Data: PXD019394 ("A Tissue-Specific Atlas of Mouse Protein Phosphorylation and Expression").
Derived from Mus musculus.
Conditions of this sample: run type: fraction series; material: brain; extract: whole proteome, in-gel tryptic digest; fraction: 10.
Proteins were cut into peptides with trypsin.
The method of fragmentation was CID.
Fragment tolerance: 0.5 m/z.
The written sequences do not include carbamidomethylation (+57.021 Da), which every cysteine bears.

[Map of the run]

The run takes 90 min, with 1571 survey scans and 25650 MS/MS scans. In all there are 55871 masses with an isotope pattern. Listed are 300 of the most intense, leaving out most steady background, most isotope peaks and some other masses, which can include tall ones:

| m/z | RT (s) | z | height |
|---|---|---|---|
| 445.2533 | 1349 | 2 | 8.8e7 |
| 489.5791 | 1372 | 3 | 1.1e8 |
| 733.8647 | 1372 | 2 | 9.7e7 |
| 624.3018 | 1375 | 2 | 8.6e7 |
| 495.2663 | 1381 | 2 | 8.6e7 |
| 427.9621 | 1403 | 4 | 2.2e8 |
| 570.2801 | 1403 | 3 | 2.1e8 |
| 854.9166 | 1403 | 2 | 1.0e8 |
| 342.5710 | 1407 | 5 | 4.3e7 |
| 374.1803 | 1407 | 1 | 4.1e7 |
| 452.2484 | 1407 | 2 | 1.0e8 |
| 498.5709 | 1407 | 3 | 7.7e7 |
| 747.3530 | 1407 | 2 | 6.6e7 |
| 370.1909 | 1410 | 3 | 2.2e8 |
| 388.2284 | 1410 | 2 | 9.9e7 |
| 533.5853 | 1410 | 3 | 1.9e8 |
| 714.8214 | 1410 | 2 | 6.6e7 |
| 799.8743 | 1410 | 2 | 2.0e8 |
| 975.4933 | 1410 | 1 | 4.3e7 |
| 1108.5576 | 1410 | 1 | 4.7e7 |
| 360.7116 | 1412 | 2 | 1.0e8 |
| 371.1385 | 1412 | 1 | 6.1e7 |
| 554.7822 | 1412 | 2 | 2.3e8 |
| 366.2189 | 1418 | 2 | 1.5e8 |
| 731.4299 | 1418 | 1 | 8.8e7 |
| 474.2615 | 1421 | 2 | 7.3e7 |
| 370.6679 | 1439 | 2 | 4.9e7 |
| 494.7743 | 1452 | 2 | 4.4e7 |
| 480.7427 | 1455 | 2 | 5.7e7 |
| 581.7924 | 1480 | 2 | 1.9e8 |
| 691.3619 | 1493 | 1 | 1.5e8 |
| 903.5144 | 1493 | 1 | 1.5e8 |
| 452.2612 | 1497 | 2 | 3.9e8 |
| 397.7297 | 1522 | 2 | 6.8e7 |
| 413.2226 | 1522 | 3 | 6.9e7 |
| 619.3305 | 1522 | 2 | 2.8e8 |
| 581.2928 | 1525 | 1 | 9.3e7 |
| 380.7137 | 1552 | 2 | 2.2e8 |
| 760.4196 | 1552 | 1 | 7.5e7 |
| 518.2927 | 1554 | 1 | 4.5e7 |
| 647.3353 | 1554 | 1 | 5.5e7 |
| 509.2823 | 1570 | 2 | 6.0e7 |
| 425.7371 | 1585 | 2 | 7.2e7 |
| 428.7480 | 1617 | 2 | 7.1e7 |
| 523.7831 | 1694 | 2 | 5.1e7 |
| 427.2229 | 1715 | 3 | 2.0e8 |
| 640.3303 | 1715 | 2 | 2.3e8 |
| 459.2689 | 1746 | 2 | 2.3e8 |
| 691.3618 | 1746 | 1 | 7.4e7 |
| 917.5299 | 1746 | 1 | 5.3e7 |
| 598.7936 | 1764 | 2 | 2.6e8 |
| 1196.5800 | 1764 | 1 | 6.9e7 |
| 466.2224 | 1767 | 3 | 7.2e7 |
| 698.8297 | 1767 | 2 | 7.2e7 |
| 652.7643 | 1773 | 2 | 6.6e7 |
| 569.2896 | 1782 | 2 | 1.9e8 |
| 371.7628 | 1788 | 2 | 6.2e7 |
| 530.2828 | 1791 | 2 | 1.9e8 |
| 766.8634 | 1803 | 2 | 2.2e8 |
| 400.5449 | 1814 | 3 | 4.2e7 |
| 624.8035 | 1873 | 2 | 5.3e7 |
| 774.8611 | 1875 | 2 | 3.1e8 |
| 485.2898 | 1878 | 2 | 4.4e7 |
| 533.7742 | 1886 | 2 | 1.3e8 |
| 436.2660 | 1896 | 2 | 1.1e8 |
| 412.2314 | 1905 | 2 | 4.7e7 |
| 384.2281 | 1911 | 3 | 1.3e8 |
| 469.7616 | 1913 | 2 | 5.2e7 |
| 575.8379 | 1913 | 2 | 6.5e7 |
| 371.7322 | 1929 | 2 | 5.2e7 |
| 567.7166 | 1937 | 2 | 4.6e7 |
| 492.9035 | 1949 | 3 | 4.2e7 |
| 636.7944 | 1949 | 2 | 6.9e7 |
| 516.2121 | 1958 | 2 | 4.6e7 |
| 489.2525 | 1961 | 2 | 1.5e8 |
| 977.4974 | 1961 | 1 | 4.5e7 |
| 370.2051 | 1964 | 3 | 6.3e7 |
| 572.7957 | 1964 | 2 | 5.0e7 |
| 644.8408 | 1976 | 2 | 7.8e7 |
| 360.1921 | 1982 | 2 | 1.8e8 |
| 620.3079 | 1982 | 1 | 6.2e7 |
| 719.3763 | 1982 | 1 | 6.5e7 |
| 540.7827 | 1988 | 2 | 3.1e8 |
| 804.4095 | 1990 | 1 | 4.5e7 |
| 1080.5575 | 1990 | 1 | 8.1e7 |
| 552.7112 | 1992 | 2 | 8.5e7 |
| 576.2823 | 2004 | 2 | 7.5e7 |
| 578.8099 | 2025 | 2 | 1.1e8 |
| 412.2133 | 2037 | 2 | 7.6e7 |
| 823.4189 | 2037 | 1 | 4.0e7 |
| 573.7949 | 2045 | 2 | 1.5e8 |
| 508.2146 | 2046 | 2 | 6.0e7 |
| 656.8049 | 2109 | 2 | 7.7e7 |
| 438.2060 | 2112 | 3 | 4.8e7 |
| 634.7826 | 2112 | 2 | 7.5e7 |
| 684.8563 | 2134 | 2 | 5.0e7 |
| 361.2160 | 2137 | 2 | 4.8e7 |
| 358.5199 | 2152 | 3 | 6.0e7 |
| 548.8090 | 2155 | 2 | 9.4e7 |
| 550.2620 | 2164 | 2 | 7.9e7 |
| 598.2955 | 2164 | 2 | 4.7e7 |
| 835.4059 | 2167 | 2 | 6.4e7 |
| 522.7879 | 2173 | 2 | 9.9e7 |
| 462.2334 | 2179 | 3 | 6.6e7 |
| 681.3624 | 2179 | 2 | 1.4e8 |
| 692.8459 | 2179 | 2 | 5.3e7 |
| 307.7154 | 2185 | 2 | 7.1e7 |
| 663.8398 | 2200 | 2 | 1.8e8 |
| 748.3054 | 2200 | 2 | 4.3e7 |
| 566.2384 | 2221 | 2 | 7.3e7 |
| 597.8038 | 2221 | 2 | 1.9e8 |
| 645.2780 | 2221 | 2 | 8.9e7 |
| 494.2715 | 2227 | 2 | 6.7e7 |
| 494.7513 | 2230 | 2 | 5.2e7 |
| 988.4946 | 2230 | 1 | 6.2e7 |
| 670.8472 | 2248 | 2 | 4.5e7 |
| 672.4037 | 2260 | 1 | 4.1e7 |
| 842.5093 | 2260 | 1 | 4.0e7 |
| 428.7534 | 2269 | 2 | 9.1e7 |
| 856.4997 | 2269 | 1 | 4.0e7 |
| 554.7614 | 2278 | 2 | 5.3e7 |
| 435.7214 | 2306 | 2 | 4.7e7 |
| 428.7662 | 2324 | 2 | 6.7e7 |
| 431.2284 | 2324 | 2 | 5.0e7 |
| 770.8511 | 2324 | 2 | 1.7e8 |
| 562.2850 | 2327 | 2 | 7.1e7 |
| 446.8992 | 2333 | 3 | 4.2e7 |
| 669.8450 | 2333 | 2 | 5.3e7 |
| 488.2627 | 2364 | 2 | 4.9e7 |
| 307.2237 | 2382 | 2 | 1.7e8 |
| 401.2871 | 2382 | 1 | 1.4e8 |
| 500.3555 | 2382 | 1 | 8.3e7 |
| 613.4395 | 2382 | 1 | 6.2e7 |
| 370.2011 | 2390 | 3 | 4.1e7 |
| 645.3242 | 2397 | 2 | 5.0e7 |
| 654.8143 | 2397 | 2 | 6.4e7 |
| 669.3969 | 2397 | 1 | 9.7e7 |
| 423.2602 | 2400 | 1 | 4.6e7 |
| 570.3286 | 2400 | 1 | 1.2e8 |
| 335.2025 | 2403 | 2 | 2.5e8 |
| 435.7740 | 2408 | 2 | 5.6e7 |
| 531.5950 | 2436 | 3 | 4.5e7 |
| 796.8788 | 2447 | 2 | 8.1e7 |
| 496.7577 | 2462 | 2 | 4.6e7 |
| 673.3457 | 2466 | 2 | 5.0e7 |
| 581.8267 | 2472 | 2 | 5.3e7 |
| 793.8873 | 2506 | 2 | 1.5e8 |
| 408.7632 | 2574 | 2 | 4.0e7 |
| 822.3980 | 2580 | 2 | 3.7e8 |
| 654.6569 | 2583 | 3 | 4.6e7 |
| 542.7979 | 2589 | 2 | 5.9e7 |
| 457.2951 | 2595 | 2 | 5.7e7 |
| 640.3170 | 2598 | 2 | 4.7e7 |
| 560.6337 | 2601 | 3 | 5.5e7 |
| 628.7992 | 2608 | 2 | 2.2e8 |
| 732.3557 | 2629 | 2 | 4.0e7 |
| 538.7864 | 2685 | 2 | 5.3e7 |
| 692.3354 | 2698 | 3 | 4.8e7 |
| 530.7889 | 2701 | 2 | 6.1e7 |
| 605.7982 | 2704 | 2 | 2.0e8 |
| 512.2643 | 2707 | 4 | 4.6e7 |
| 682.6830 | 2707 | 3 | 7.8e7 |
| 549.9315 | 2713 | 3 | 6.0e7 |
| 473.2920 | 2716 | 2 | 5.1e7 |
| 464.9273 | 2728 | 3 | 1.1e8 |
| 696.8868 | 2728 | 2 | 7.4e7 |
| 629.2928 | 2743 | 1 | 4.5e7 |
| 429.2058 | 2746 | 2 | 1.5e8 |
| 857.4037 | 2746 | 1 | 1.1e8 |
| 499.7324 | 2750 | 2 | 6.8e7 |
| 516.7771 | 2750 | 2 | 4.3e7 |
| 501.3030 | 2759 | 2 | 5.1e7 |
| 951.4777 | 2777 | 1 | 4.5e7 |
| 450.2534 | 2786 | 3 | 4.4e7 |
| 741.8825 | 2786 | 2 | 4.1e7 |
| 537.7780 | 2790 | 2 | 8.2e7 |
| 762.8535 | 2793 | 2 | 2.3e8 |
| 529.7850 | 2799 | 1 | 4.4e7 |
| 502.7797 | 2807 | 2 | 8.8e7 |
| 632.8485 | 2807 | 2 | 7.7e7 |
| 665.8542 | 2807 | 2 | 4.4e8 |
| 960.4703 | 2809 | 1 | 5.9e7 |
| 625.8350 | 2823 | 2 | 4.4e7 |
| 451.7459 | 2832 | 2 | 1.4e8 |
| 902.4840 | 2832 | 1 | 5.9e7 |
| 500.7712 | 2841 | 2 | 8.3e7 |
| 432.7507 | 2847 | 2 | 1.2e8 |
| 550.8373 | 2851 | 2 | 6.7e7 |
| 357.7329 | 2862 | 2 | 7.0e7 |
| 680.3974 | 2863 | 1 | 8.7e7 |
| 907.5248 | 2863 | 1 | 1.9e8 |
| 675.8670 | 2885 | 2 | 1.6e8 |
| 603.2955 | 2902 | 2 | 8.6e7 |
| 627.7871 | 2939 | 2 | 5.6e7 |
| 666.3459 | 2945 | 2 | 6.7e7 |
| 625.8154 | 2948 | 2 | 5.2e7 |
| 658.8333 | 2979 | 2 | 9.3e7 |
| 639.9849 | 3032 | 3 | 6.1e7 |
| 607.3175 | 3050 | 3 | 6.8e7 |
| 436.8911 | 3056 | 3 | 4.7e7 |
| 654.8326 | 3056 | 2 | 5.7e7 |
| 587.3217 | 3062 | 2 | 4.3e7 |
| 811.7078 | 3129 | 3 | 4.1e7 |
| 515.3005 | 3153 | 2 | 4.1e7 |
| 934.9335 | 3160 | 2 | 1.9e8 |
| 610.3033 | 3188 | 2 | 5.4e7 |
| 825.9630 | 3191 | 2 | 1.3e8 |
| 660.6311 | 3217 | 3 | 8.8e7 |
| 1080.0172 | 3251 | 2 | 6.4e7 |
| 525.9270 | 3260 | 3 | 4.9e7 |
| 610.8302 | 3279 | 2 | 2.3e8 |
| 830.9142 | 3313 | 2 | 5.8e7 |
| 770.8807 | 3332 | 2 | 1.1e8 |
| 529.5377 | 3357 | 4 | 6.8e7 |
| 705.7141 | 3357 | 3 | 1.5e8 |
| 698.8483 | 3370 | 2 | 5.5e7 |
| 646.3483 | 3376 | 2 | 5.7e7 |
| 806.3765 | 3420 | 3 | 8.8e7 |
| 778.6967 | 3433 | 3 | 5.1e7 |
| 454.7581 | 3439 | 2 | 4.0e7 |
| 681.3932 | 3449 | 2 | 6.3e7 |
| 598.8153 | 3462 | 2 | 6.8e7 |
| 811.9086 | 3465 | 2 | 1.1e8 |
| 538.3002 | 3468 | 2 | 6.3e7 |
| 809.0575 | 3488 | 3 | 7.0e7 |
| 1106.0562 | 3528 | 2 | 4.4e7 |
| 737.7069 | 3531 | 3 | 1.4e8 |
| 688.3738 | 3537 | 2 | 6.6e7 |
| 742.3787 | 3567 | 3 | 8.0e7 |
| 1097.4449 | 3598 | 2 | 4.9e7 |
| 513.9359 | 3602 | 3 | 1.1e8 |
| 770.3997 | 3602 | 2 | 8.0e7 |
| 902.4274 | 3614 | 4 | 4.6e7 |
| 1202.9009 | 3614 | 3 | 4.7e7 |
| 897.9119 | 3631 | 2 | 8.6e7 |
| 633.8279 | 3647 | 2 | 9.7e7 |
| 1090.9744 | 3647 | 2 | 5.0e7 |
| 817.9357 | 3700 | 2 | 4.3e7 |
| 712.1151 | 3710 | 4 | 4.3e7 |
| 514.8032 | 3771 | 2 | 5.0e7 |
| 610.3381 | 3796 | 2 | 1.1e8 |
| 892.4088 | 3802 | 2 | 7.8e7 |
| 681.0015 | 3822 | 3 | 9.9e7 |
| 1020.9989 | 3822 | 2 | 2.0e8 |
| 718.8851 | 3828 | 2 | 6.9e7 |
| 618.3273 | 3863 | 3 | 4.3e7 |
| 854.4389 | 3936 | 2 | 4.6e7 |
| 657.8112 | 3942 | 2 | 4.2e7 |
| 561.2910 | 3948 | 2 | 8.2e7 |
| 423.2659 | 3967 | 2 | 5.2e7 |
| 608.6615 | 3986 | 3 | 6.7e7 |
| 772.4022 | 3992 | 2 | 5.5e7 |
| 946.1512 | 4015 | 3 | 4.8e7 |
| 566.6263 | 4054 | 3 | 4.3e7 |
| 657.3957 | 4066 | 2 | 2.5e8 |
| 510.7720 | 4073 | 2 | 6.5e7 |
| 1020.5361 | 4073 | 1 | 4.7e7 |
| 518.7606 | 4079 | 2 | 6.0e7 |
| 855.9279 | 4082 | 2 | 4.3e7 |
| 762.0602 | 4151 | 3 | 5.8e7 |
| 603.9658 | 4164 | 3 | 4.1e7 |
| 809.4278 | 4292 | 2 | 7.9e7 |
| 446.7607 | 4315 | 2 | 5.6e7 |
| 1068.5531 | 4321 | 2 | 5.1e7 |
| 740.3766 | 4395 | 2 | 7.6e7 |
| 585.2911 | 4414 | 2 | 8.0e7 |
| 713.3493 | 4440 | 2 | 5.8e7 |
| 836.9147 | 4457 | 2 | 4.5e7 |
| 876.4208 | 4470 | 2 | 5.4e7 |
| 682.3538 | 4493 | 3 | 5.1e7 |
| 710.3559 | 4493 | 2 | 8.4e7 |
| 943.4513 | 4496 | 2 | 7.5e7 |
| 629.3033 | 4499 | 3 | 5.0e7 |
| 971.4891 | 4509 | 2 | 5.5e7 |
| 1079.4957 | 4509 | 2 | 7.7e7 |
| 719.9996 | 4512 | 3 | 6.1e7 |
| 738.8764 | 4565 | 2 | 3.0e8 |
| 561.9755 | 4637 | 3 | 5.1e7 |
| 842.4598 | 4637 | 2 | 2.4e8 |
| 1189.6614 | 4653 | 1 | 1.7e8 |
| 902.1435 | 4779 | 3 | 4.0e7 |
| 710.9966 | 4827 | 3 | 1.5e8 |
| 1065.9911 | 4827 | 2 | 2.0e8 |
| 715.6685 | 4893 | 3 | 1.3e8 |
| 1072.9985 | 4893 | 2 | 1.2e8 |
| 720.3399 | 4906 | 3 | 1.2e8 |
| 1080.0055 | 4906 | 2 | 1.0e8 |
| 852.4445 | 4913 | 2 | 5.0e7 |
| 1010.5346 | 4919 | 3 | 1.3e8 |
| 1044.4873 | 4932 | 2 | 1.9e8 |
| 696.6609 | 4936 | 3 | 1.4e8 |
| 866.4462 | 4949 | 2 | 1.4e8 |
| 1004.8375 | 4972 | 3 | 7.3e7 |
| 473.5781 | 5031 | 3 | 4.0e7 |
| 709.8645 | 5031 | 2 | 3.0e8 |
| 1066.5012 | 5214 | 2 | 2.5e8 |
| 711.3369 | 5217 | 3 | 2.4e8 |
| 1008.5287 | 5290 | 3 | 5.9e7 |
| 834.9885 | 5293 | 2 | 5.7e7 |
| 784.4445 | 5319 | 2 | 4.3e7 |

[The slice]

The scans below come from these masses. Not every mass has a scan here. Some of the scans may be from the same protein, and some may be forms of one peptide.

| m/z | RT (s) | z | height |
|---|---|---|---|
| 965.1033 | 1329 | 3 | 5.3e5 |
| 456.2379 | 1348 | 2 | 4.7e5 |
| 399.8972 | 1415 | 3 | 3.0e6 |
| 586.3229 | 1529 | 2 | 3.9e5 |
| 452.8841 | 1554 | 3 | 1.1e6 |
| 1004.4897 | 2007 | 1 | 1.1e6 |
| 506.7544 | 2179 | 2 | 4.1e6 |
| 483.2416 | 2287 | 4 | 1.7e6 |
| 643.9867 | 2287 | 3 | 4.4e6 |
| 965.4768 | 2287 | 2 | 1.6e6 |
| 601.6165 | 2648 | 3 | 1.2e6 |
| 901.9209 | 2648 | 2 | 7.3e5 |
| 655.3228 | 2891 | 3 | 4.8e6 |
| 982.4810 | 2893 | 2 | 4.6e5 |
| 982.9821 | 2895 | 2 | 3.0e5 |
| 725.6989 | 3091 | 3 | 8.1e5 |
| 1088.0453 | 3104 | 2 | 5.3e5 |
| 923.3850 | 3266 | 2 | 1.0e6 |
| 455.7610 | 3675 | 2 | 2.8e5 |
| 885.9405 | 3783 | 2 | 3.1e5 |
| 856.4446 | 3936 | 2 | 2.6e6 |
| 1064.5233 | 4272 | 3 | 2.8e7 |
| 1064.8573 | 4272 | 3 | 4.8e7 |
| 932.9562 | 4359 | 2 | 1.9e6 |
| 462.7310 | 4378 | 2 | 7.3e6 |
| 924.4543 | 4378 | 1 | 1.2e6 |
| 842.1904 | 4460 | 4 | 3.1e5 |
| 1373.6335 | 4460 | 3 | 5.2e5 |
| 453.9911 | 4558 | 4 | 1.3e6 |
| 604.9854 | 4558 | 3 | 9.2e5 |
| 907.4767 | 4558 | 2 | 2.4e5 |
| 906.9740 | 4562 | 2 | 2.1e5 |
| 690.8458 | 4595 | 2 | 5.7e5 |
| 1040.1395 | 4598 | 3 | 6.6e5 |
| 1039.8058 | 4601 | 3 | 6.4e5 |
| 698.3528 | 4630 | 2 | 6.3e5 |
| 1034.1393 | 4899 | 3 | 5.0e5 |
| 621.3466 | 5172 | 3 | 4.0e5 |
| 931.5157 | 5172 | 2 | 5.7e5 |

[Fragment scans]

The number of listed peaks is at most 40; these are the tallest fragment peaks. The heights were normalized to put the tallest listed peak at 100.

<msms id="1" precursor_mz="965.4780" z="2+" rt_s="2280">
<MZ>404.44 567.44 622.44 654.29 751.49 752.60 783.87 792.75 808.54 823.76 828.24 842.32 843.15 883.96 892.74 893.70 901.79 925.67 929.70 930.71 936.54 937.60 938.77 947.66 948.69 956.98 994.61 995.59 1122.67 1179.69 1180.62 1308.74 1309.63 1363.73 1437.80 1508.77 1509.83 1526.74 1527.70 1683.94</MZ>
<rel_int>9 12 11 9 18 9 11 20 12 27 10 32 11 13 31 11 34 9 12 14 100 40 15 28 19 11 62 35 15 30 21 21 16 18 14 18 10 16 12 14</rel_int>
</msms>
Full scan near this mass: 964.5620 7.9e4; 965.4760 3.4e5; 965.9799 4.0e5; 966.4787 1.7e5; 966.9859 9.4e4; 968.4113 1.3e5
Suggested sequence: KGVHAEEGWPNSAYGVTK 0.99
From: Carbonyl reductase [NADPH] 1 (Cbr1, P48758)
Assigned peaks: 567.44 [y5], 936.54 [y9], 1122.67 [y10], 1179.69 [y11], 1308.74 [y12], 1437.80 [y13], 1508.77 [y14], 823.76 [y15^2+], 901.79 [y17^2+], 622.44 [b6], 751.49 [b7], 808.54 [b8], 994.61 [b9], 1363.73 [b13], 1526.74 [b14], 792.75 [b15^2+], 842.32 [b16^2+], 404.44 [y4 or b4-18], 892.74 [b17^2+ or y17-18^2+], 752.60 [b7 isotope], 937.60 [y9 isotope], 995.59 [b9 isotope], 1180.62 [y11 isotope], 1309.63 [y12 isotope], 1509.83 [y14 isotope], 1527.70 [b14 isotope]

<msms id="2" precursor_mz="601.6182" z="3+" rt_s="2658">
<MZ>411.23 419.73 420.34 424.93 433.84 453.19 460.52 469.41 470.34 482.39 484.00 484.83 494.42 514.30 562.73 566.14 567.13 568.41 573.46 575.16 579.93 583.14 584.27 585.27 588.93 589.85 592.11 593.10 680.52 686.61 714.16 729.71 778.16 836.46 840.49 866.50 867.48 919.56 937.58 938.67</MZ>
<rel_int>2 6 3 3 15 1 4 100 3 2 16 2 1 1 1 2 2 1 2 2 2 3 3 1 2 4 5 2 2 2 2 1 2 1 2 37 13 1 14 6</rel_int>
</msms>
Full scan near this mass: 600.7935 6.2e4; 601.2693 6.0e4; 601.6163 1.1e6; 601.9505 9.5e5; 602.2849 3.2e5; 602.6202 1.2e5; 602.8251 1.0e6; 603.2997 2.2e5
Suggested sequence: GVHAEEGWPN(deam)SAYGVTK 0.85
From: Carbonyl reductase [NADPH] 1 (Cbr1, P48758)
Assigned peaks: 840.49 [y8], 937.58 [y9], 469.41 [y9^2+], 866.50 [b8], 433.84 [b8^2+], 482.39 [b9^2+], 424.93 [b8-18^2+], 867.48 [b8 isotope], 938.67 [y9 isotope]

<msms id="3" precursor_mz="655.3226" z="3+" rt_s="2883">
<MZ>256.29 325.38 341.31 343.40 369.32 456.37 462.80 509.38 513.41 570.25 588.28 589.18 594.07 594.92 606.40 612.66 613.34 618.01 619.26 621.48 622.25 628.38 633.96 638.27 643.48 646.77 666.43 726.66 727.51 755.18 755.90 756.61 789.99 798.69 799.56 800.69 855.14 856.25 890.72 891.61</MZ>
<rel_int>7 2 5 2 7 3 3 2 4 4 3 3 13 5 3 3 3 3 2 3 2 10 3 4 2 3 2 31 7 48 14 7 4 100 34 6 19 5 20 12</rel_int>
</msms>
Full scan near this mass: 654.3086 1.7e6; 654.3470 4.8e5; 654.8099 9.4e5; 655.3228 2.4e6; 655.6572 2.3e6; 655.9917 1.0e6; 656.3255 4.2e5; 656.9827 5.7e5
Suggested sequence: LAAISGPEDGEIHPEICR 0.90
From: Regulator of G-protein signaling 7-binding protein (Rgs7bp, Q8BQP9)
Assigned peaks: 613.34 [y10^2+], 726.66 [y12^2+], 755.18 [y13^2+], 798.69 [y14^2+], 855.14 [y15^2+], 890.72 [y16^2+], 594.07 [y16^3+], 256.29 [b3], 369.32 [b4], 513.41 [b6]

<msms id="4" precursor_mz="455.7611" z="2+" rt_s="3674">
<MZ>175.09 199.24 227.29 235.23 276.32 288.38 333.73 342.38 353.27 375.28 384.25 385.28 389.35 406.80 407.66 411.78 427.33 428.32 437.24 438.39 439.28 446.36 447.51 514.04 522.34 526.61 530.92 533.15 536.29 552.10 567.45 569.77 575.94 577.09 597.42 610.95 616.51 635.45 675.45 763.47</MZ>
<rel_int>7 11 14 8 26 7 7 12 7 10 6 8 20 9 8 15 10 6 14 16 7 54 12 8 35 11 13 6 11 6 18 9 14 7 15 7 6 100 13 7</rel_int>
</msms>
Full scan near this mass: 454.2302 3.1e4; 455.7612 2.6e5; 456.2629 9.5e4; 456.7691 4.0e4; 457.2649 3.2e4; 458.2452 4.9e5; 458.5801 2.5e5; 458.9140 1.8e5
Suggested sequence: FQLFISR 0.98
From: Chloride intracellular channel 6 (Clic6, E0CY42)
Assigned peaks: 175.09 [y1], 375.28 [y3], 522.34 [y4], 635.45 [y5], 763.47 [y6], 276.32 [b2], 389.35 [b3], 536.29 [b4], 446.36 [precursor-18^2+]

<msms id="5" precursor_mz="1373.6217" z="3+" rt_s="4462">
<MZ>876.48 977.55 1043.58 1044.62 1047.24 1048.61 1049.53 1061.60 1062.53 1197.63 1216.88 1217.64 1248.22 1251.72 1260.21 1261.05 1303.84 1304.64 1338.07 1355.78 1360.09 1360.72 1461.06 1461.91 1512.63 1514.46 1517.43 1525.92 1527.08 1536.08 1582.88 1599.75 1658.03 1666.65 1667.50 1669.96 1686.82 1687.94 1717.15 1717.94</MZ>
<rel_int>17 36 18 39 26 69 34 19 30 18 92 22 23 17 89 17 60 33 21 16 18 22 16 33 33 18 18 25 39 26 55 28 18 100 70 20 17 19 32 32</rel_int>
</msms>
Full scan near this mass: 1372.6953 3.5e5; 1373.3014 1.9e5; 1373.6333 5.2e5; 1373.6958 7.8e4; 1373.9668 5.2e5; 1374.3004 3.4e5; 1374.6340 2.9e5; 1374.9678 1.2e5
Suggested sequence: IEENAETPALEDSLSSPLESQQ(deam)QCWQVATDIENTER 0.25 / IEENAETPALEDSLSSPLESQQQ(deam)CWQVATDIENTER 0.20 / IEENAETPALEDSLSSPLESQ(deam)QQCWQVATDIENTER 0.20 / IEENAETPALEDSLSSPLESQQQCWQVATDIENTER as its M+1 isotope 0.10
From: Regulator of G-protein signaling 7-binding protein (Rgs7bp, Q8BQP9), if the peptide is right
Assigned peaks (top candidate): 876.48 [y7], 977.55 [y8], 1048.61 [y9], 1216.88 [y20^2+], 1360.72 [y23^2+], 1582.88 [y27^2+], 1666.65 [y29^2+], 1717.15 [y30^2+], 1197.63 [b11], 1512.63 [b14], 1599.75 [b15], 1686.82 [b16], 1536.08 [b27^2+], 1251.72 [y21-18^2+], 1517.43 [y26-18^2+], 1658.03 [y29-18^2+], 1669.96 [b16-17], 1461.91 [y12 or y25^2+], 1049.53 [y9 isotope], 1687.94 [b16 isotope]

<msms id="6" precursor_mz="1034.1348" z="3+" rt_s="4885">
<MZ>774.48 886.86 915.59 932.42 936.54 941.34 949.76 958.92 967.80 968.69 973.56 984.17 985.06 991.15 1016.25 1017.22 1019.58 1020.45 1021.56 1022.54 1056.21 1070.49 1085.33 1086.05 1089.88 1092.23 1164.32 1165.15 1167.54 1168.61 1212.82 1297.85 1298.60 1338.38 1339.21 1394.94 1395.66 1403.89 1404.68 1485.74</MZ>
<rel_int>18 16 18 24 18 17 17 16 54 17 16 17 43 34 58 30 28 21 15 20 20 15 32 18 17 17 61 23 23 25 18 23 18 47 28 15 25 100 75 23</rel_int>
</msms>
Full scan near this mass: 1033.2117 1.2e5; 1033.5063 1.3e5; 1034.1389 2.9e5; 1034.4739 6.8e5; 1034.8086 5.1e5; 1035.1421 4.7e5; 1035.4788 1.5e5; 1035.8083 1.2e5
Suggested sequence: FDPFGPIGTSPSGPNPDHLPPPGYDDMYL 0.90
From: Proteasome inhibitor PI31 subunit (Psmf1, Q8BHL8)
Assigned peaks: 973.56 [y8], 1070.49 [y9], 1167.54 [y10], 949.76 [y17^2+], 1085.33 [y20^2+], 1164.32 [y22^2+], 1297.85 [y25^2+], 774.48 [b7], 932.42 [b9], 1019.58 [b10], 967.80 [b19^2+], 1016.25 [b20^2+], 1338.38 [b26^2+], 1403.89 [b27^2+], 984.17 [y18-18^2+], 1020.45 [b10 isotope]

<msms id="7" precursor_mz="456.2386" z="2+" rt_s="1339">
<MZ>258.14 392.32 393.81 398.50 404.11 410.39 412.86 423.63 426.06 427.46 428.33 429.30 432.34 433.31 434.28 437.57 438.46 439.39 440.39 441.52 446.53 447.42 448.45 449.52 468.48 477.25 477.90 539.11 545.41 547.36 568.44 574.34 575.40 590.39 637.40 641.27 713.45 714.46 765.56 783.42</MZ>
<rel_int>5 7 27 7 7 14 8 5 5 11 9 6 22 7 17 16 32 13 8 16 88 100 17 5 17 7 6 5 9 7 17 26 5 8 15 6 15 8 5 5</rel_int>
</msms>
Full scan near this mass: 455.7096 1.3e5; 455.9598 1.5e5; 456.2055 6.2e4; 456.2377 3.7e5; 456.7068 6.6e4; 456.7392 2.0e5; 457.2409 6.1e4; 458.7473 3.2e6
Suggested sequence: KPM(ox)TYQK 0.60
From: Transcription factor Spi-C (Spic, Q6P3D7), if the peptide is right
Assigned peaks: 438.46 [y3], 783.42 [y6], 392.32 [y6^2+], 637.40 [b5], 258.14 [y2-17], 447.42 [precursor-18^2+], 439.39 [y3 isotope]

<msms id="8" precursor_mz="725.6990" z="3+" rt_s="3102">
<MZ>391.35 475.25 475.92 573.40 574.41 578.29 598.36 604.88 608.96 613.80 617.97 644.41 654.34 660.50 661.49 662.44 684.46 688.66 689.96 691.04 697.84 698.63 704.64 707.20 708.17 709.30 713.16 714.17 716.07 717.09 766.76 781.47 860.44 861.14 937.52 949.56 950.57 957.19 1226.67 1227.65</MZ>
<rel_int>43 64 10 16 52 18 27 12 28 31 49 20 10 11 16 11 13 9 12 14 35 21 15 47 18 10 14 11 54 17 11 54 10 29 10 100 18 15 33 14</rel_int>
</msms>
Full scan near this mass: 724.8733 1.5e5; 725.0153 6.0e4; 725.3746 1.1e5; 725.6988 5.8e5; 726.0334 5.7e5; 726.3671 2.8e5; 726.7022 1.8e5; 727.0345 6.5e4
Suggested sequence: GSFPLAASGPAQAAPAPPPEDAR 0.60
From: Polyisoprenoid diphosphate/phosphate phosphohydrolase PLPP6 (Plpp6, Q9D4F2), if the peptide is right
Assigned peaks: 684.46 [y6], 781.47 [y7], 391.35 [y7^2+], 949.56 [y9], 475.25 [y9^2+], 766.76 [y16^2+], 573.40 [b6], 644.41 [b7], 578.29 [b13^2+], 1226.67 [b14], 613.80 [b14^2+], 697.84 [b16^2+], 604.88 [b14-18^2+], 950.57 [y9 isotope], 1227.65 [b14 isotope]

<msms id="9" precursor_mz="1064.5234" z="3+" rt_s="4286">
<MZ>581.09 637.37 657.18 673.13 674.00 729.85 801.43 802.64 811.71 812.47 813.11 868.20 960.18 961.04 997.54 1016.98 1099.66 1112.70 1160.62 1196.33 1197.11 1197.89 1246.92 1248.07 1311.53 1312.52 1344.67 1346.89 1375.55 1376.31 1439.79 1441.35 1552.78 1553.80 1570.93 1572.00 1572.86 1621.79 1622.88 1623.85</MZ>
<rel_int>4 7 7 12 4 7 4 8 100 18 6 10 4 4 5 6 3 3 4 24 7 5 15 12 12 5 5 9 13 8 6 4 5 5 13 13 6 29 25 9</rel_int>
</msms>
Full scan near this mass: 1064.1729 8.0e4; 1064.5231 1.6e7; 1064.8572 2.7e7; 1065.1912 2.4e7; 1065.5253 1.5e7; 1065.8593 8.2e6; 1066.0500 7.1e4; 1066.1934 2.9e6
Suggested sequence: SPEEGAETPVYLALLPPDAEGPHGQFVQDK 0.99
From: Carbonyl reductase [NADPH] 1 (Cbr1, P48758)
Assigned peaks: 1112.70 [y10], 1621.79 [y15], 811.71 [y15^2+], 868.20 [y16^2+], 1196.33 [y22^2+], 1246.92 [y23^2+], 1311.53 [y24^2+], 1346.89 [y25^2+], 1375.55 [y26^2+], 801.43 [b8], 997.54 [b10], 1160.62 [b11], 1344.67 [b13], 673.13 [b13^2+], 1570.93 [b15], 1572.00 [b15 isotope], 1622.88 [y15 isotope]

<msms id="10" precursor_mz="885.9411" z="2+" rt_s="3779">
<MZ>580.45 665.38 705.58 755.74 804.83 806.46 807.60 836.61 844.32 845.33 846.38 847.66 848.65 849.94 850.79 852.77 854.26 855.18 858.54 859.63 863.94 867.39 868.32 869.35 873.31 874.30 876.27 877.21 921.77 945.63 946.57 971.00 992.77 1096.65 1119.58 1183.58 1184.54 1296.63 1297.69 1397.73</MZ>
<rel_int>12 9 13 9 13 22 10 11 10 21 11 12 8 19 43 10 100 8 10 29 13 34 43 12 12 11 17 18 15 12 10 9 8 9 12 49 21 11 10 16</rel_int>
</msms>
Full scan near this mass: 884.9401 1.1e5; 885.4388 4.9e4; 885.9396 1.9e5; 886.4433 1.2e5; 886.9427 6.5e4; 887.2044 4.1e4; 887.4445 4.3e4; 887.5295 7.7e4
Suggested sequence: YPLTISQM(ox)QIEEFR 0.90
From: Carbonic anhydrase-related protein (Ca8, P28651)
Assigned peaks: 580.45 [y4], 1096.65 [y8], 1183.58 [y9], 1296.63 [y10], 1397.73 [y11], 877.21 [precursor-18^2+], 1184.54 [y9 isotope], 1297.69 [y10 isotope]

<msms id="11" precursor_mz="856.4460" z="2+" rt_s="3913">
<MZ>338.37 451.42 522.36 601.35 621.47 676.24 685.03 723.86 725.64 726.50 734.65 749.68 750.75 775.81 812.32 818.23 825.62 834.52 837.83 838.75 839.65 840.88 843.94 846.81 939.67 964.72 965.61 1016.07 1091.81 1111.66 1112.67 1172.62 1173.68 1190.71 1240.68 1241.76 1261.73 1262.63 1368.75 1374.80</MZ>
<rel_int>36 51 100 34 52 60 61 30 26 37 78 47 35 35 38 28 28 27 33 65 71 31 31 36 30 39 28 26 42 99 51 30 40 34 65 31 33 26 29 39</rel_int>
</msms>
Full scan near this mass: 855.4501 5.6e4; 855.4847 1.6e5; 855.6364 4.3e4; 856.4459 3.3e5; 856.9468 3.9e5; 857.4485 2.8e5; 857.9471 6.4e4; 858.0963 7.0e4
Suggested sequence: MLVQEFNTQVALYR 0.99
From: Regulator of G-protein signaling 7-binding protein (Rgs7bp, Q8BQP9)
Assigned peaks: 338.37 [y2], 451.42 [y3], 522.36 [y4], 621.47 [y5], 749.68 [y6], 964.72 [y8], 1111.66 [y9], 1240.68 [y10], 1368.75 [y11], 685.03 [y11^2+], 734.65 [y12^2+], 601.35 [b5], 1091.81 [b9], 1190.71 [b10], 1261.73 [b11], 1374.80 [b12], 725.64 [y12-18^2+], 834.52 [a7], 965.61 [y8 isotope], 1112.67 [y9 isotope], 1241.76 [y10 isotope], 1262.63 [b11 isotope]

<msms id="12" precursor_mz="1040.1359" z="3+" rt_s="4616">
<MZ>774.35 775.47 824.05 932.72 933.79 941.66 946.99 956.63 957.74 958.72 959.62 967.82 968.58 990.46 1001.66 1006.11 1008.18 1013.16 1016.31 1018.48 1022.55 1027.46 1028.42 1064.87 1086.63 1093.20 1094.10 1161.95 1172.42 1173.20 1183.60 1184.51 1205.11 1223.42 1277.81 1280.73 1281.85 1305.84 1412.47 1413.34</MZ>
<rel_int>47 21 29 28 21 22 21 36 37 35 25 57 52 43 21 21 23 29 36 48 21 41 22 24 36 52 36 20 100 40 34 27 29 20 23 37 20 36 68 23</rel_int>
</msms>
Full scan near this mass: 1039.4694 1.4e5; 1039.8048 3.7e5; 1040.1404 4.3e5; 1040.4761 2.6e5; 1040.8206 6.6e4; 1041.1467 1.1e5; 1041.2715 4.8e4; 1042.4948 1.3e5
Suggested sequence: FDPFGPIGTSPSGPN(deam)PDHLPPPGYDDM(ox)YL as its M+1 isotope 0.65 / FDPFGPIGTSPSGPNPDHLPPPGYDDM(ox)YL as its M+2 isotope 0.10
Either deamidation, or the instrument picked a heavier isotope.
From: Proteasome inhibitor PI31 subunit (Psmf1, Q8BHL8), if the peptide is right
Assigned peaks (top candidate): 1086.63 [y9], 1183.60 [y10], 1172.42 [y22^2+], 1277.81 [y24^2+], 774.35 [b7], 932.72 [b9], 1412.47 [b27^2+], 1001.66 [y18^2+ or b10-18], 775.47 [b7 isotope], 933.79 [b9 isotope], 1184.51 [y10 isotope]

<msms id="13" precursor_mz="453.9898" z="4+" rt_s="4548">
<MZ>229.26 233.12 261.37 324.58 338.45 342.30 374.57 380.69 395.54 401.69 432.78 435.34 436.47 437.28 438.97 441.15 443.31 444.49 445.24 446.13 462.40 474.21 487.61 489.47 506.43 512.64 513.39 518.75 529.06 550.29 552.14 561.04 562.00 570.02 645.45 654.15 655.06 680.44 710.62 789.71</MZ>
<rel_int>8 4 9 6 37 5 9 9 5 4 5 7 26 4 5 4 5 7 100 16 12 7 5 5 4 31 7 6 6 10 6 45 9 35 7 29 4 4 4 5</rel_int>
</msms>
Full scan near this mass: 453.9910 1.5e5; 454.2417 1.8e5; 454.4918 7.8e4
Suggested sequence: FLDLWNTFLLEHHK 0.90
From: DCN1-like protein 2 (Dcun1d2, Q8BZJ7)
Assigned peaks: 550.29 [y4], 462.40 [y7^2+], 570.02 [y9^2+], 380.69 [y9^3+], 261.37 [b2], 489.47 [b4], 338.45 [b5^2+], 789.71 [b6], 645.45 [y5-18], 561.04 [y9-18^2+], 374.57 [y9-18^3+], 654.15 [y10-18^2+], 512.64 [y8^2+ or y12-18^3+]

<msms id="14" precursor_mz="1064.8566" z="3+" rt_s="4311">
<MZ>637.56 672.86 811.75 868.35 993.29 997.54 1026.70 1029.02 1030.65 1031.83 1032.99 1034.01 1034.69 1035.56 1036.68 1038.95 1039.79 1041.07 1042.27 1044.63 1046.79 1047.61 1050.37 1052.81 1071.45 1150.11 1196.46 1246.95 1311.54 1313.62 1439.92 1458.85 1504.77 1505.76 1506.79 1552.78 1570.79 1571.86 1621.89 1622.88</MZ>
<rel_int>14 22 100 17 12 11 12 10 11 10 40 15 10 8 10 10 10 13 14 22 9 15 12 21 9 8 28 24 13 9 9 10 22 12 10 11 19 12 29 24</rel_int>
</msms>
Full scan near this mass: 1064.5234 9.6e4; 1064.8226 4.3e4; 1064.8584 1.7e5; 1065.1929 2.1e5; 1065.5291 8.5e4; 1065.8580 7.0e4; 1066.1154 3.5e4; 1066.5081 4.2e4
Suggested sequence: SPEEGAETPVYLALLPPDAEGPHGQFVQ(deam)DK 0.45 / SPEEGAETPVYLALLPPDAEGPHGQ(deam)FVQDK 0.30 / SPEEGAETPVYLALLPPDAEGPHGQFVQDK as its M+1 isotope 0.05
From: Carbonyl reductase [NADPH] 1 (Cbr1, P48758), if the peptide is right
Assigned peaks (top candidate): 637.56 [y5], 1313.62 [y12], 811.75 [y15^2+], 868.35 [y16^2+], 1504.77 [y28^2+], 997.54 [b10], 1570.79 [b15], 1571.86 [b15 isotope]

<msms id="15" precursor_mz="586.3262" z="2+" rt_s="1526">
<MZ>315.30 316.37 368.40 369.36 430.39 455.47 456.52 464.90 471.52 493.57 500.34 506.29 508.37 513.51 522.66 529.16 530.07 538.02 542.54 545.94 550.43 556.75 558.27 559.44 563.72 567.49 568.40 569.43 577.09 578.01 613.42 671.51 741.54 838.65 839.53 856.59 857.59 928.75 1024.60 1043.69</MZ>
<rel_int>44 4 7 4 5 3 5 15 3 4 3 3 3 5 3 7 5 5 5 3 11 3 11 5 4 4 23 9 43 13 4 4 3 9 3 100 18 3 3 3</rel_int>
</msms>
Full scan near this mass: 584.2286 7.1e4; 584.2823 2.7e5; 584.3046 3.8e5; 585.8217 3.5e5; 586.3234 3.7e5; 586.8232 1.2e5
Suggested sequence: LEQELKDPAK as its M+1 isotope 0.99
From: DCN1-like protein 2 (Dcun1d2, Q8BZJ7)
Assigned peaks: 315.30 [y3], 430.39 [y4], 558.27 [y5], 671.51 [y6], 464.90 [y8^2+], 500.34 [b4], 613.42 [b5], 741.54 [b6], 856.59 [b7], 1024.60 [b9], 838.65 [b7-18], 577.09 [precursor-18^2+], 559.44 [y5 isotope], 857.59 [b7 isotope]

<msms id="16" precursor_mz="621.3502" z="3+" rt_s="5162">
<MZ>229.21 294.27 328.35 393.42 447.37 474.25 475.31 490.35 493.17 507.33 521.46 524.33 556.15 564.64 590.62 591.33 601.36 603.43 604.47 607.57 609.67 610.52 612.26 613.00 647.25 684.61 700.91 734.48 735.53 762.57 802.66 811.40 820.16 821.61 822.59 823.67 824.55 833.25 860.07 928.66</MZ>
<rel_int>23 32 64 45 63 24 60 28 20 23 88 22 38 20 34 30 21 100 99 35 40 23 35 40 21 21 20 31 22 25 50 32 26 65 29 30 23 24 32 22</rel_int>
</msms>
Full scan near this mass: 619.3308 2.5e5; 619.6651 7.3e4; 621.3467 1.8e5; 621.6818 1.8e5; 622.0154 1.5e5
Suggested sequence: IQSQIGGPFLSLPMVFK 0.90
From: Mitochondrial nicotinamide adenine dinucleotide transporter SLC25A51 (Slc25a51, Q5HZI9)
Assigned peaks: 294.27 [y2], 393.42 [y3], 524.33 [y4], 734.48 [y6], 821.61 [y7], 647.25 [y12^2+], 811.40 [y15^2+], 684.61 [b7], 928.66 [b9], 521.46 [b10^2+], 507.33 [y4-17], 603.43 [y5-18], 556.15 [b11-18^2+], 822.59 [y7 isotope]

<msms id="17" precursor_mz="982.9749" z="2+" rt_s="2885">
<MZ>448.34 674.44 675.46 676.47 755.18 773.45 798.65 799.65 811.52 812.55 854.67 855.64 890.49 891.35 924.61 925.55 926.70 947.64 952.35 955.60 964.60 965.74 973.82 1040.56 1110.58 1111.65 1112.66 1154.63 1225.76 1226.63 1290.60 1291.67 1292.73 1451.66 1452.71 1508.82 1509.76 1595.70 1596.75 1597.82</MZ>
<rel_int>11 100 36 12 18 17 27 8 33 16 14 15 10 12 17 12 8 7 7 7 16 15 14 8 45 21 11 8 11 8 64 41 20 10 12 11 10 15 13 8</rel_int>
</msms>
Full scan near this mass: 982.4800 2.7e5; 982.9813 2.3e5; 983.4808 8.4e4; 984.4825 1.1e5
Suggested sequence: LAAISGPEDGEIHPEICR as its M+1 isotope 0.99
From: Regulator of G-protein signaling 7-binding protein (Rgs7bp, Q8BQP9)
Assigned peaks: 448.34 [y3], 674.44 [y5], 811.52 [y6], 924.61 [y7], 1110.58 [y9], 1225.76 [y10], 1451.66 [y12], 1508.82 [y13], 755.18 [y13^2+], 1595.70 [y14], 798.65 [y14^2+], 890.49 [y16^2+], 854.67 [b9], 1040.56 [b11], 1290.60 [b13], 973.82 [precursor-18^2+], 675.46 [y5 isotope], 812.55 [y6 isotope], 925.55 [y7 isotope], 1111.65 [y9 isotope], 1226.63 [y10 isotope], 1291.67 [b13 isotope], 1509.76 [y13 isotope], 1596.75 [y14 isotope]

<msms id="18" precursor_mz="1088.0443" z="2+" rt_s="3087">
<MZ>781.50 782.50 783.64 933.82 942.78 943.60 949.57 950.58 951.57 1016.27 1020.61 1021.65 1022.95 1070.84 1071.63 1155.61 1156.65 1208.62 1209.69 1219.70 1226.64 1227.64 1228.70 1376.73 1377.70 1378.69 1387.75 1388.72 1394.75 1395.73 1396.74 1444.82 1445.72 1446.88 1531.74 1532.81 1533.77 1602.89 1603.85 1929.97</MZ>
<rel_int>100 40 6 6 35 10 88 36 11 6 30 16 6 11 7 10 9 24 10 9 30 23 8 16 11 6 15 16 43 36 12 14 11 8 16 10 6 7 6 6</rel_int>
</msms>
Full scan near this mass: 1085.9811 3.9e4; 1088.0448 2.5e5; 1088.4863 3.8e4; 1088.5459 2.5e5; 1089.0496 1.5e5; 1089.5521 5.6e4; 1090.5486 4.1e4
Suggested sequence: GSFPLAASGPAQAAPAPPPEDAR 0.99
From: Polyisoprenoid diphosphate/phosphate phosphohydrolase PLPP6 (Plpp6, Q9D4F2)
Assigned peaks: 781.50 [y7], 949.57 [y9], 1020.61 [y10], 1219.70 [y12], 1387.75 [y14], 1444.82 [y15], 1531.74 [y16], 1602.89 [y17], 942.78 [y20^2+], 1016.27 [y21^2+], 1155.61 [b13], 1226.64 [b14], 1394.75 [b16], 1929.97 [b21], 1208.62 [b14-18], 1376.73 [b16-18], 782.50 [y7 isotope], 950.58 [y9 isotope], 1021.65 [y10 isotope], 1156.65 [b13 isotope], 1227.64 [b14 isotope], 1388.72 [y14 isotope], 1395.73 [b16 isotope], 1445.72 [y15 isotope], 1532.81 [y16 isotope], 1603.85 [y17 isotope]

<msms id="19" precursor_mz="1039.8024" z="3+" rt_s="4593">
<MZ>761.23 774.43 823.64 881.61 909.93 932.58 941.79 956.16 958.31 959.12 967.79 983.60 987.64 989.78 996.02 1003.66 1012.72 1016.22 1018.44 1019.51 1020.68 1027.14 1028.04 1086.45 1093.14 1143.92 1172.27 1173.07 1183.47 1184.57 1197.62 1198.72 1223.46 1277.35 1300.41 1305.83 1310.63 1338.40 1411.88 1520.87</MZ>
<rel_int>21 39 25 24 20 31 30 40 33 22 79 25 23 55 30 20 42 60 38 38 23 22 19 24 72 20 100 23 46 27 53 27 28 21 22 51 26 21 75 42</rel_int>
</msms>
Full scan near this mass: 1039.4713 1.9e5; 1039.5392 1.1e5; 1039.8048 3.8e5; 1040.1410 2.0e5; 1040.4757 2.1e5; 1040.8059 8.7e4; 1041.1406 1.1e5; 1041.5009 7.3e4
Relative to scan 6, the neutral mass is about 17.00 Da heavier. The peaks in common include scan 6's b7, b9 and b19^2+. Moved by the same mass, divided by the ion's charge: scan 6's y17^2+ to 958.31.
Suggested sequence: FDPFGPIGTSPSGPN(deam)PDHLPPPGYDDM(ox)YL 0.60 / FDPFGPIGTSPSGPNPDHLPPPGYDDM(ox)YL as its M+1 isotope 0.25
Either deamidation, or the instrument picked a heavier isotope.
From: Proteasome inhibitor PI31 subunit (Psmf1, Q8BHL8)
Assigned peaks (top candidate): 1086.45 [y9], 1183.47 [y10], 823.64 [y14^2+], 958.31 [y17^2+], 1143.92 [y21^2+], 774.43 [b7], 932.58 [b9], 967.79 [b19^2+], 1223.46 [b24^2+], 1184.57 [y10 isotope]

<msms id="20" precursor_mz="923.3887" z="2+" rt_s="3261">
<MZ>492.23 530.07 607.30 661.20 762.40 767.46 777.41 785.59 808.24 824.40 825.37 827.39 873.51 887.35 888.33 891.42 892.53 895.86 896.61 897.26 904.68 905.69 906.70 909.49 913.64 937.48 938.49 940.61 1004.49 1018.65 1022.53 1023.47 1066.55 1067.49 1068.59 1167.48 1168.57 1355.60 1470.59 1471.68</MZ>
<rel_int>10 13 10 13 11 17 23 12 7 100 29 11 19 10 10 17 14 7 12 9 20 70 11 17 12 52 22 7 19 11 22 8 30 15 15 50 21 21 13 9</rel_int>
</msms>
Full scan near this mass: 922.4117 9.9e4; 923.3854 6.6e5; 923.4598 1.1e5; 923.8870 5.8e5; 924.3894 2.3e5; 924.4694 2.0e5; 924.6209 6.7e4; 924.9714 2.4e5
Suggested sequence: EFVDGMTELGCDSTER 0.99
From: DCN1-like protein 2 (Dcun1d2, Q8BZJ7)
Assigned peaks: 492.23 [y4], 607.30 [y5], 767.46 [y6], 824.40 [y7], 937.48 [y8], 1066.55 [y9], 1167.48 [y10], 1355.60 [y12], 1470.59 [y13], 785.59 [y14^2+], 909.49 [b8], 1022.53 [b9], 762.40 [b7-18], 891.42 [b8-18], 1004.49 [b9-18], 825.37 [y7 isotope], 938.49 [y8 isotope], 1023.47 [b9 isotope], 1067.49 [y9 isotope], 1168.57 [y10 isotope], 1471.68 [y13 isotope]

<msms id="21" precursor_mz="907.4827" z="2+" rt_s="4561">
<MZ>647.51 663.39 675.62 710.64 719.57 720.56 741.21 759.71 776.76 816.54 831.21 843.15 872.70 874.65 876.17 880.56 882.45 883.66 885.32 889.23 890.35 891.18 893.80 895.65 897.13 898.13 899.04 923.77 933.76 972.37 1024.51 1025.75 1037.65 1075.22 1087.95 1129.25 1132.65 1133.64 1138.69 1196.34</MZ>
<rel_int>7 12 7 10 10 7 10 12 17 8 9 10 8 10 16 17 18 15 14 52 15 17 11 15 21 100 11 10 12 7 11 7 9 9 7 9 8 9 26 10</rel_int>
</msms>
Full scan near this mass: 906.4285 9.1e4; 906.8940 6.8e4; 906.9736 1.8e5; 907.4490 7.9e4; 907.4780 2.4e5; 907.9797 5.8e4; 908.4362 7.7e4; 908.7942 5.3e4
Suggested sequence: FLDLWNTFLLEHHK as its M+1 isotope 0.75
From: DCN1-like protein 2 (Dcun1d2, Q8BZJ7), if the peptide is right
Assigned peaks: 663.39 [y5], 1024.51 [y8], 1138.69 [y9], 719.57 [y11^2+], 675.62 [b5], 1037.65 [b8], 1132.65 [b9-18], 1133.64 [b9-17], 647.51 [a5], 898.13 [precursor-18^2+]

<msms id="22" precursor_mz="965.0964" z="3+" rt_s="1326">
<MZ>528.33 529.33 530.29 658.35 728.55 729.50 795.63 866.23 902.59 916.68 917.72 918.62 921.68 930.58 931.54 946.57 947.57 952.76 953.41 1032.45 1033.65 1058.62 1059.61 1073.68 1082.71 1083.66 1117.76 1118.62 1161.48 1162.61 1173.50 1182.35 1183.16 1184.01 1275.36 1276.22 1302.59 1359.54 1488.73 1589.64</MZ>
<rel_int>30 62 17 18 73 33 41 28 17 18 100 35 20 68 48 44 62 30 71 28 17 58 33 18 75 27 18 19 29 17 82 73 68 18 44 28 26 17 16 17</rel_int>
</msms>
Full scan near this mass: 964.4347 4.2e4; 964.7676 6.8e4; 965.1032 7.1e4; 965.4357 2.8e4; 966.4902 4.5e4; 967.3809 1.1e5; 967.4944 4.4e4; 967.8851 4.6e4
Suggested sequence: RGRCGTGDAENAEICACAGEVEGPLSR as its M+1 isotope 0.30 / RGRCGTGDAEN(deam)AEICACAGEVEGPLSR 0.15 / AFATCSSHLMVVGM(ox)YYGAAMFIYMR 0.10
From: Rho guanine nucleotide exchange factor 4 (Arhgef4, E9PYK8), if the peptide is right
Assigned peaks (top candidate): 529.33 [y5], 658.35 [y6], 916.68 [y17^2+], 1117.76 [b21^2+], 1032.45 [a10], 1182.35 [y23^2+ or b22^2+], 1359.54 [b26^2+ or y26-18^2+]

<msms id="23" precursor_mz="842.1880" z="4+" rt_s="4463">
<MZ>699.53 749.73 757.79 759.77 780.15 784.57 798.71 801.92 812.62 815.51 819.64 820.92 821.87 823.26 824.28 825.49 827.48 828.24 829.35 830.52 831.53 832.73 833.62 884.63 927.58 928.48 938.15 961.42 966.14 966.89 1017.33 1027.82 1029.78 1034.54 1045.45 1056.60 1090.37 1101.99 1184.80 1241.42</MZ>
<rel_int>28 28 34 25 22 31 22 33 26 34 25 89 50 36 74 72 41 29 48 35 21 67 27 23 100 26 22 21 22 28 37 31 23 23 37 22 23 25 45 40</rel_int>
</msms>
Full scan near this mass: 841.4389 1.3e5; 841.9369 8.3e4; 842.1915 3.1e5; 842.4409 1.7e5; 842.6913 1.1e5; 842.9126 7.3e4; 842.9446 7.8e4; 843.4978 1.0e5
Suggested sequence: no confident match

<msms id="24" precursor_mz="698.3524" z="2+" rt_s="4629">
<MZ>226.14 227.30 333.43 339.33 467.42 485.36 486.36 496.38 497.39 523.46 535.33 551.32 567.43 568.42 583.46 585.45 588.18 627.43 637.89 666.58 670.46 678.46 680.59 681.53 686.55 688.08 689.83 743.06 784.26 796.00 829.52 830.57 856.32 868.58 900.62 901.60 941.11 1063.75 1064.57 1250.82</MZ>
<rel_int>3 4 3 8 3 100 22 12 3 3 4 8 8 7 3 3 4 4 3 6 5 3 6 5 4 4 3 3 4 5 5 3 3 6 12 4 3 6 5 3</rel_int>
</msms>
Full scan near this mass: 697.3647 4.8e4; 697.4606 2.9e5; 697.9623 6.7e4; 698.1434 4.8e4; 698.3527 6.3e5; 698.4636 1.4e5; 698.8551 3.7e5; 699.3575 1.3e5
Suggested sequence: GLDLEMAVAYWK 0.90
From: DCN1-like protein 2 (Dcun1d2, Q8BZJ7)
Assigned peaks: 333.43 [y2], 496.38 [y3], 567.43 [y4], 666.58 [y5], 868.58 [y7], 829.52 [b8], 900.62 [b9], 1063.75 [b10], 497.39 [y3 isotope], 830.57 [b8 isotope], 901.60 [b9 isotope]

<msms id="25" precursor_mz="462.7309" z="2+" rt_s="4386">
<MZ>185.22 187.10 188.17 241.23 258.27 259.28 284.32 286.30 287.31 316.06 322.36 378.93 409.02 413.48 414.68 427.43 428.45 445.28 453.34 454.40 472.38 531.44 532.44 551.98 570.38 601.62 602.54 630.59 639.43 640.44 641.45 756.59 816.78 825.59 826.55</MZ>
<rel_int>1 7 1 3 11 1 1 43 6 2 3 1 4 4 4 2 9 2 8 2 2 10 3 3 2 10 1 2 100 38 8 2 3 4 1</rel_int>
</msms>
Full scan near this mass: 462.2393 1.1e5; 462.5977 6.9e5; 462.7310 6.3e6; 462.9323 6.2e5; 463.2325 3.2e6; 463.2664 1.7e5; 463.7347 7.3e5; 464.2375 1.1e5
Suggested sequence: VDASVMFR 0.90
From: Ubiquitin-conjugating enzyme E2 R2 (Ube2r2, Q6ZWZ2)
Assigned peaks: 322.36 [y2], 453.34 [y3], 639.43 [y5], 825.59 [y7], 413.48 [y7^2+], 286.30 [b3], 472.38 [b5], 187.10 [a2], 258.27 [a3], 640.44 [y5 isotope], 826.55 [y7 isotope]

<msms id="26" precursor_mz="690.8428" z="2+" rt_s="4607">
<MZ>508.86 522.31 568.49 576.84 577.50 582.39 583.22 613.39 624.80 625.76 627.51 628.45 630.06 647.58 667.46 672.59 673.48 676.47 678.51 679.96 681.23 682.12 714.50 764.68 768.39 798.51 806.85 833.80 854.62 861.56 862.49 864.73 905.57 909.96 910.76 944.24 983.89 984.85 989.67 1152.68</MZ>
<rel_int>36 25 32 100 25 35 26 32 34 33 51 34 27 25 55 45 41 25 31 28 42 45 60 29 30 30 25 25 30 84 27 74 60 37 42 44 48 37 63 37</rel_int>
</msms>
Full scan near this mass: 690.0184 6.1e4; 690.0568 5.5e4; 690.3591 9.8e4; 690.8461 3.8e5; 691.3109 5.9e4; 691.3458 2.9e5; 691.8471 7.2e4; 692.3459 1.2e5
Suggested sequence: DLYQFTFTFAK 0.99
From: DCN1-like protein 2 (Dcun1d2, Q8BZJ7)
Assigned peaks: 613.39 [y5], 714.50 [y6], 861.56 [y7], 989.67 [y8], 1152.68 [y9], 576.84 [y9^2+], 667.46 [b5], 768.39 [b6], 682.12 [precursor-18^2+], 862.49 [y7 isotope]

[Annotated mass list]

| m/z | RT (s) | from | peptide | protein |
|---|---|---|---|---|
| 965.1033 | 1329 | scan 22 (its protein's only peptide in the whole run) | RGRCGTGDAENAEICACAGEVEGPLSR as its M+1 isotope (only a guess) | Arhgef4, if the peptide is right (rests on one peptide) |
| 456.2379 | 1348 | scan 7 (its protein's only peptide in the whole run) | KPM(ox)TYQK (uncertain) | Spic, if the peptide is right (rests on one peptide) |
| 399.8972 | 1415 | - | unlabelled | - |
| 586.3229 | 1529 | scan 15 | LEQELKDPAK as its M+1 isotope | Dcun1d2 |
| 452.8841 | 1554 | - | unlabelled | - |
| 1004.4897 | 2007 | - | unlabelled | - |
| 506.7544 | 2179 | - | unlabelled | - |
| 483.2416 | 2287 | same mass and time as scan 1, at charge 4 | KGVHAEEGWPNSAYGVTK | Cbr1 |
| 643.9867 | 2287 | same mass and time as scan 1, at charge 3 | KGVHAEEGWPNSAYGVTK | Cbr1 |
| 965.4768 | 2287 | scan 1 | KGVHAEEGWPNSAYGVTK | Cbr1 |
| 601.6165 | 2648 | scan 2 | GVHAEEGWPN(deam)SAYGVTK | Cbr1 |
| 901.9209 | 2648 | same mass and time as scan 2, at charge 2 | GVHAEEGWPN(deam)SAYGVTK | Cbr1 |
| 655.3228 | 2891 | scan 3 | LAAISGPEDGEIHPEICR | Rgs7bp |
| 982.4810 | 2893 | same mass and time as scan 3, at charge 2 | LAAISGPEDGEIHPEICR | Rgs7bp |
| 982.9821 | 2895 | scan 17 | LAAISGPEDGEIHPEICR as its M+1 isotope | Rgs7bp |
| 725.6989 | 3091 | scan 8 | GSFPLAASGPAQAAPAPPPEDAR (uncertain) | Plpp6, if the peptide is right |
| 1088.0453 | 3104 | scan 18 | GSFPLAASGPAQAAPAPPPEDAR | Plpp6 |
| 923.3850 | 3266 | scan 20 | EFVDGMTELGCDSTER | Dcun1d2 |
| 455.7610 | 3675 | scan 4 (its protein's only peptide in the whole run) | FQLFISR | Clic6 (rests on one peptide) |
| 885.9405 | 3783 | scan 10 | YPLTISQM(ox)QIEEFR | Ca8 |
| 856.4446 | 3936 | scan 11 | MLVQEFNTQVALYR | Rgs7bp |
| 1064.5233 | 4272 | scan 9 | SPEEGAETPVYLALLPPDAEGPHGQFVQDK | Cbr1 |
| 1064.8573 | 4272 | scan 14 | SPEEGAETPVYLALLPPDAEGPHGQFVQ(deam)DK (only a guess) | Cbr1, if the peptide is right |
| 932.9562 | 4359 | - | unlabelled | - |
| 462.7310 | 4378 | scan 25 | VDASVMFR | Ube2r2 |
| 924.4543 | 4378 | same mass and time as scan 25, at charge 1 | VDASVMFR | Ube2r2 |
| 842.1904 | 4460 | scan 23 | unlabelled | - |
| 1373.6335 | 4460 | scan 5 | IEENAETPALEDSLSSPLESQQ(deam)QCWQVATDIENTER (only a guess) | Rgs7bp, if the peptide is right |
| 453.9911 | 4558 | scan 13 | FLDLWNTFLLEHHK | Dcun1d2 |
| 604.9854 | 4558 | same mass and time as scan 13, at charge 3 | FLDLWNTFLLEHHK | Dcun1d2 |
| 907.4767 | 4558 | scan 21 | FLDLWNTFLLEHHK as its M+1 isotope (uncertain) | Dcun1d2, if the peptide is right |
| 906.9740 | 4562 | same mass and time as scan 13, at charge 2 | FLDLWNTFLLEHHK | Dcun1d2 |
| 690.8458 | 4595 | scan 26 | DLYQFTFTFAK | Dcun1d2 |
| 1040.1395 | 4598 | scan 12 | FDPFGPIGTSPSGPN(deam)PDHLPPPGYDDM(ox)YL as its M+1 isotope (uncertain) | Psmf1, if the peptide is right |
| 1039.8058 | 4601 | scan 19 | FDPFGPIGTSPSGPN(deam)PDHLPPPGYDDM(ox)YL (uncertain) | Psmf1 |
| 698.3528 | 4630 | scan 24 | GLDLEMAVAYWK | Dcun1d2 |
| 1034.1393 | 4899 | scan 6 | FDPFGPIGTSPSGPNPDHLPPPGYDDMYL | Psmf1 |
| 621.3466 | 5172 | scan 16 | IQSQIGGPFLSLPMVFK | Slc25a51 |
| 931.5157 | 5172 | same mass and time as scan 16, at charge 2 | IQSQIGGPFLSLPMVFK | Slc25a51 |

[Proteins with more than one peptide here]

- Scans 1, 2 and 9: 3 peptides of Carbonyl reductase [NADPH] 1 (Cbr1, P48758). These scans cover residues 181-198 and 243-272 of its 277 residues. Scan 14 may belong here too.
- Scans 3, 11 and 17: 2 peptides of Regulator of G-protein signaling 7-binding protein (Rgs7bp, Q8BQP9). These scans cover residues 55-68 and 106-123 of its 257 residues. Scan 5 may belong here too.
- Scans 13, 15, 20, 24 and 26: 5 peptides of DCN1-like protein 2 (Dcun1d2, Q8BZJ7). These scans cover residues 121-136, 144-153, 156-166, 172-183 and 192-205 of its 259 residues. Scan 21 may belong here too.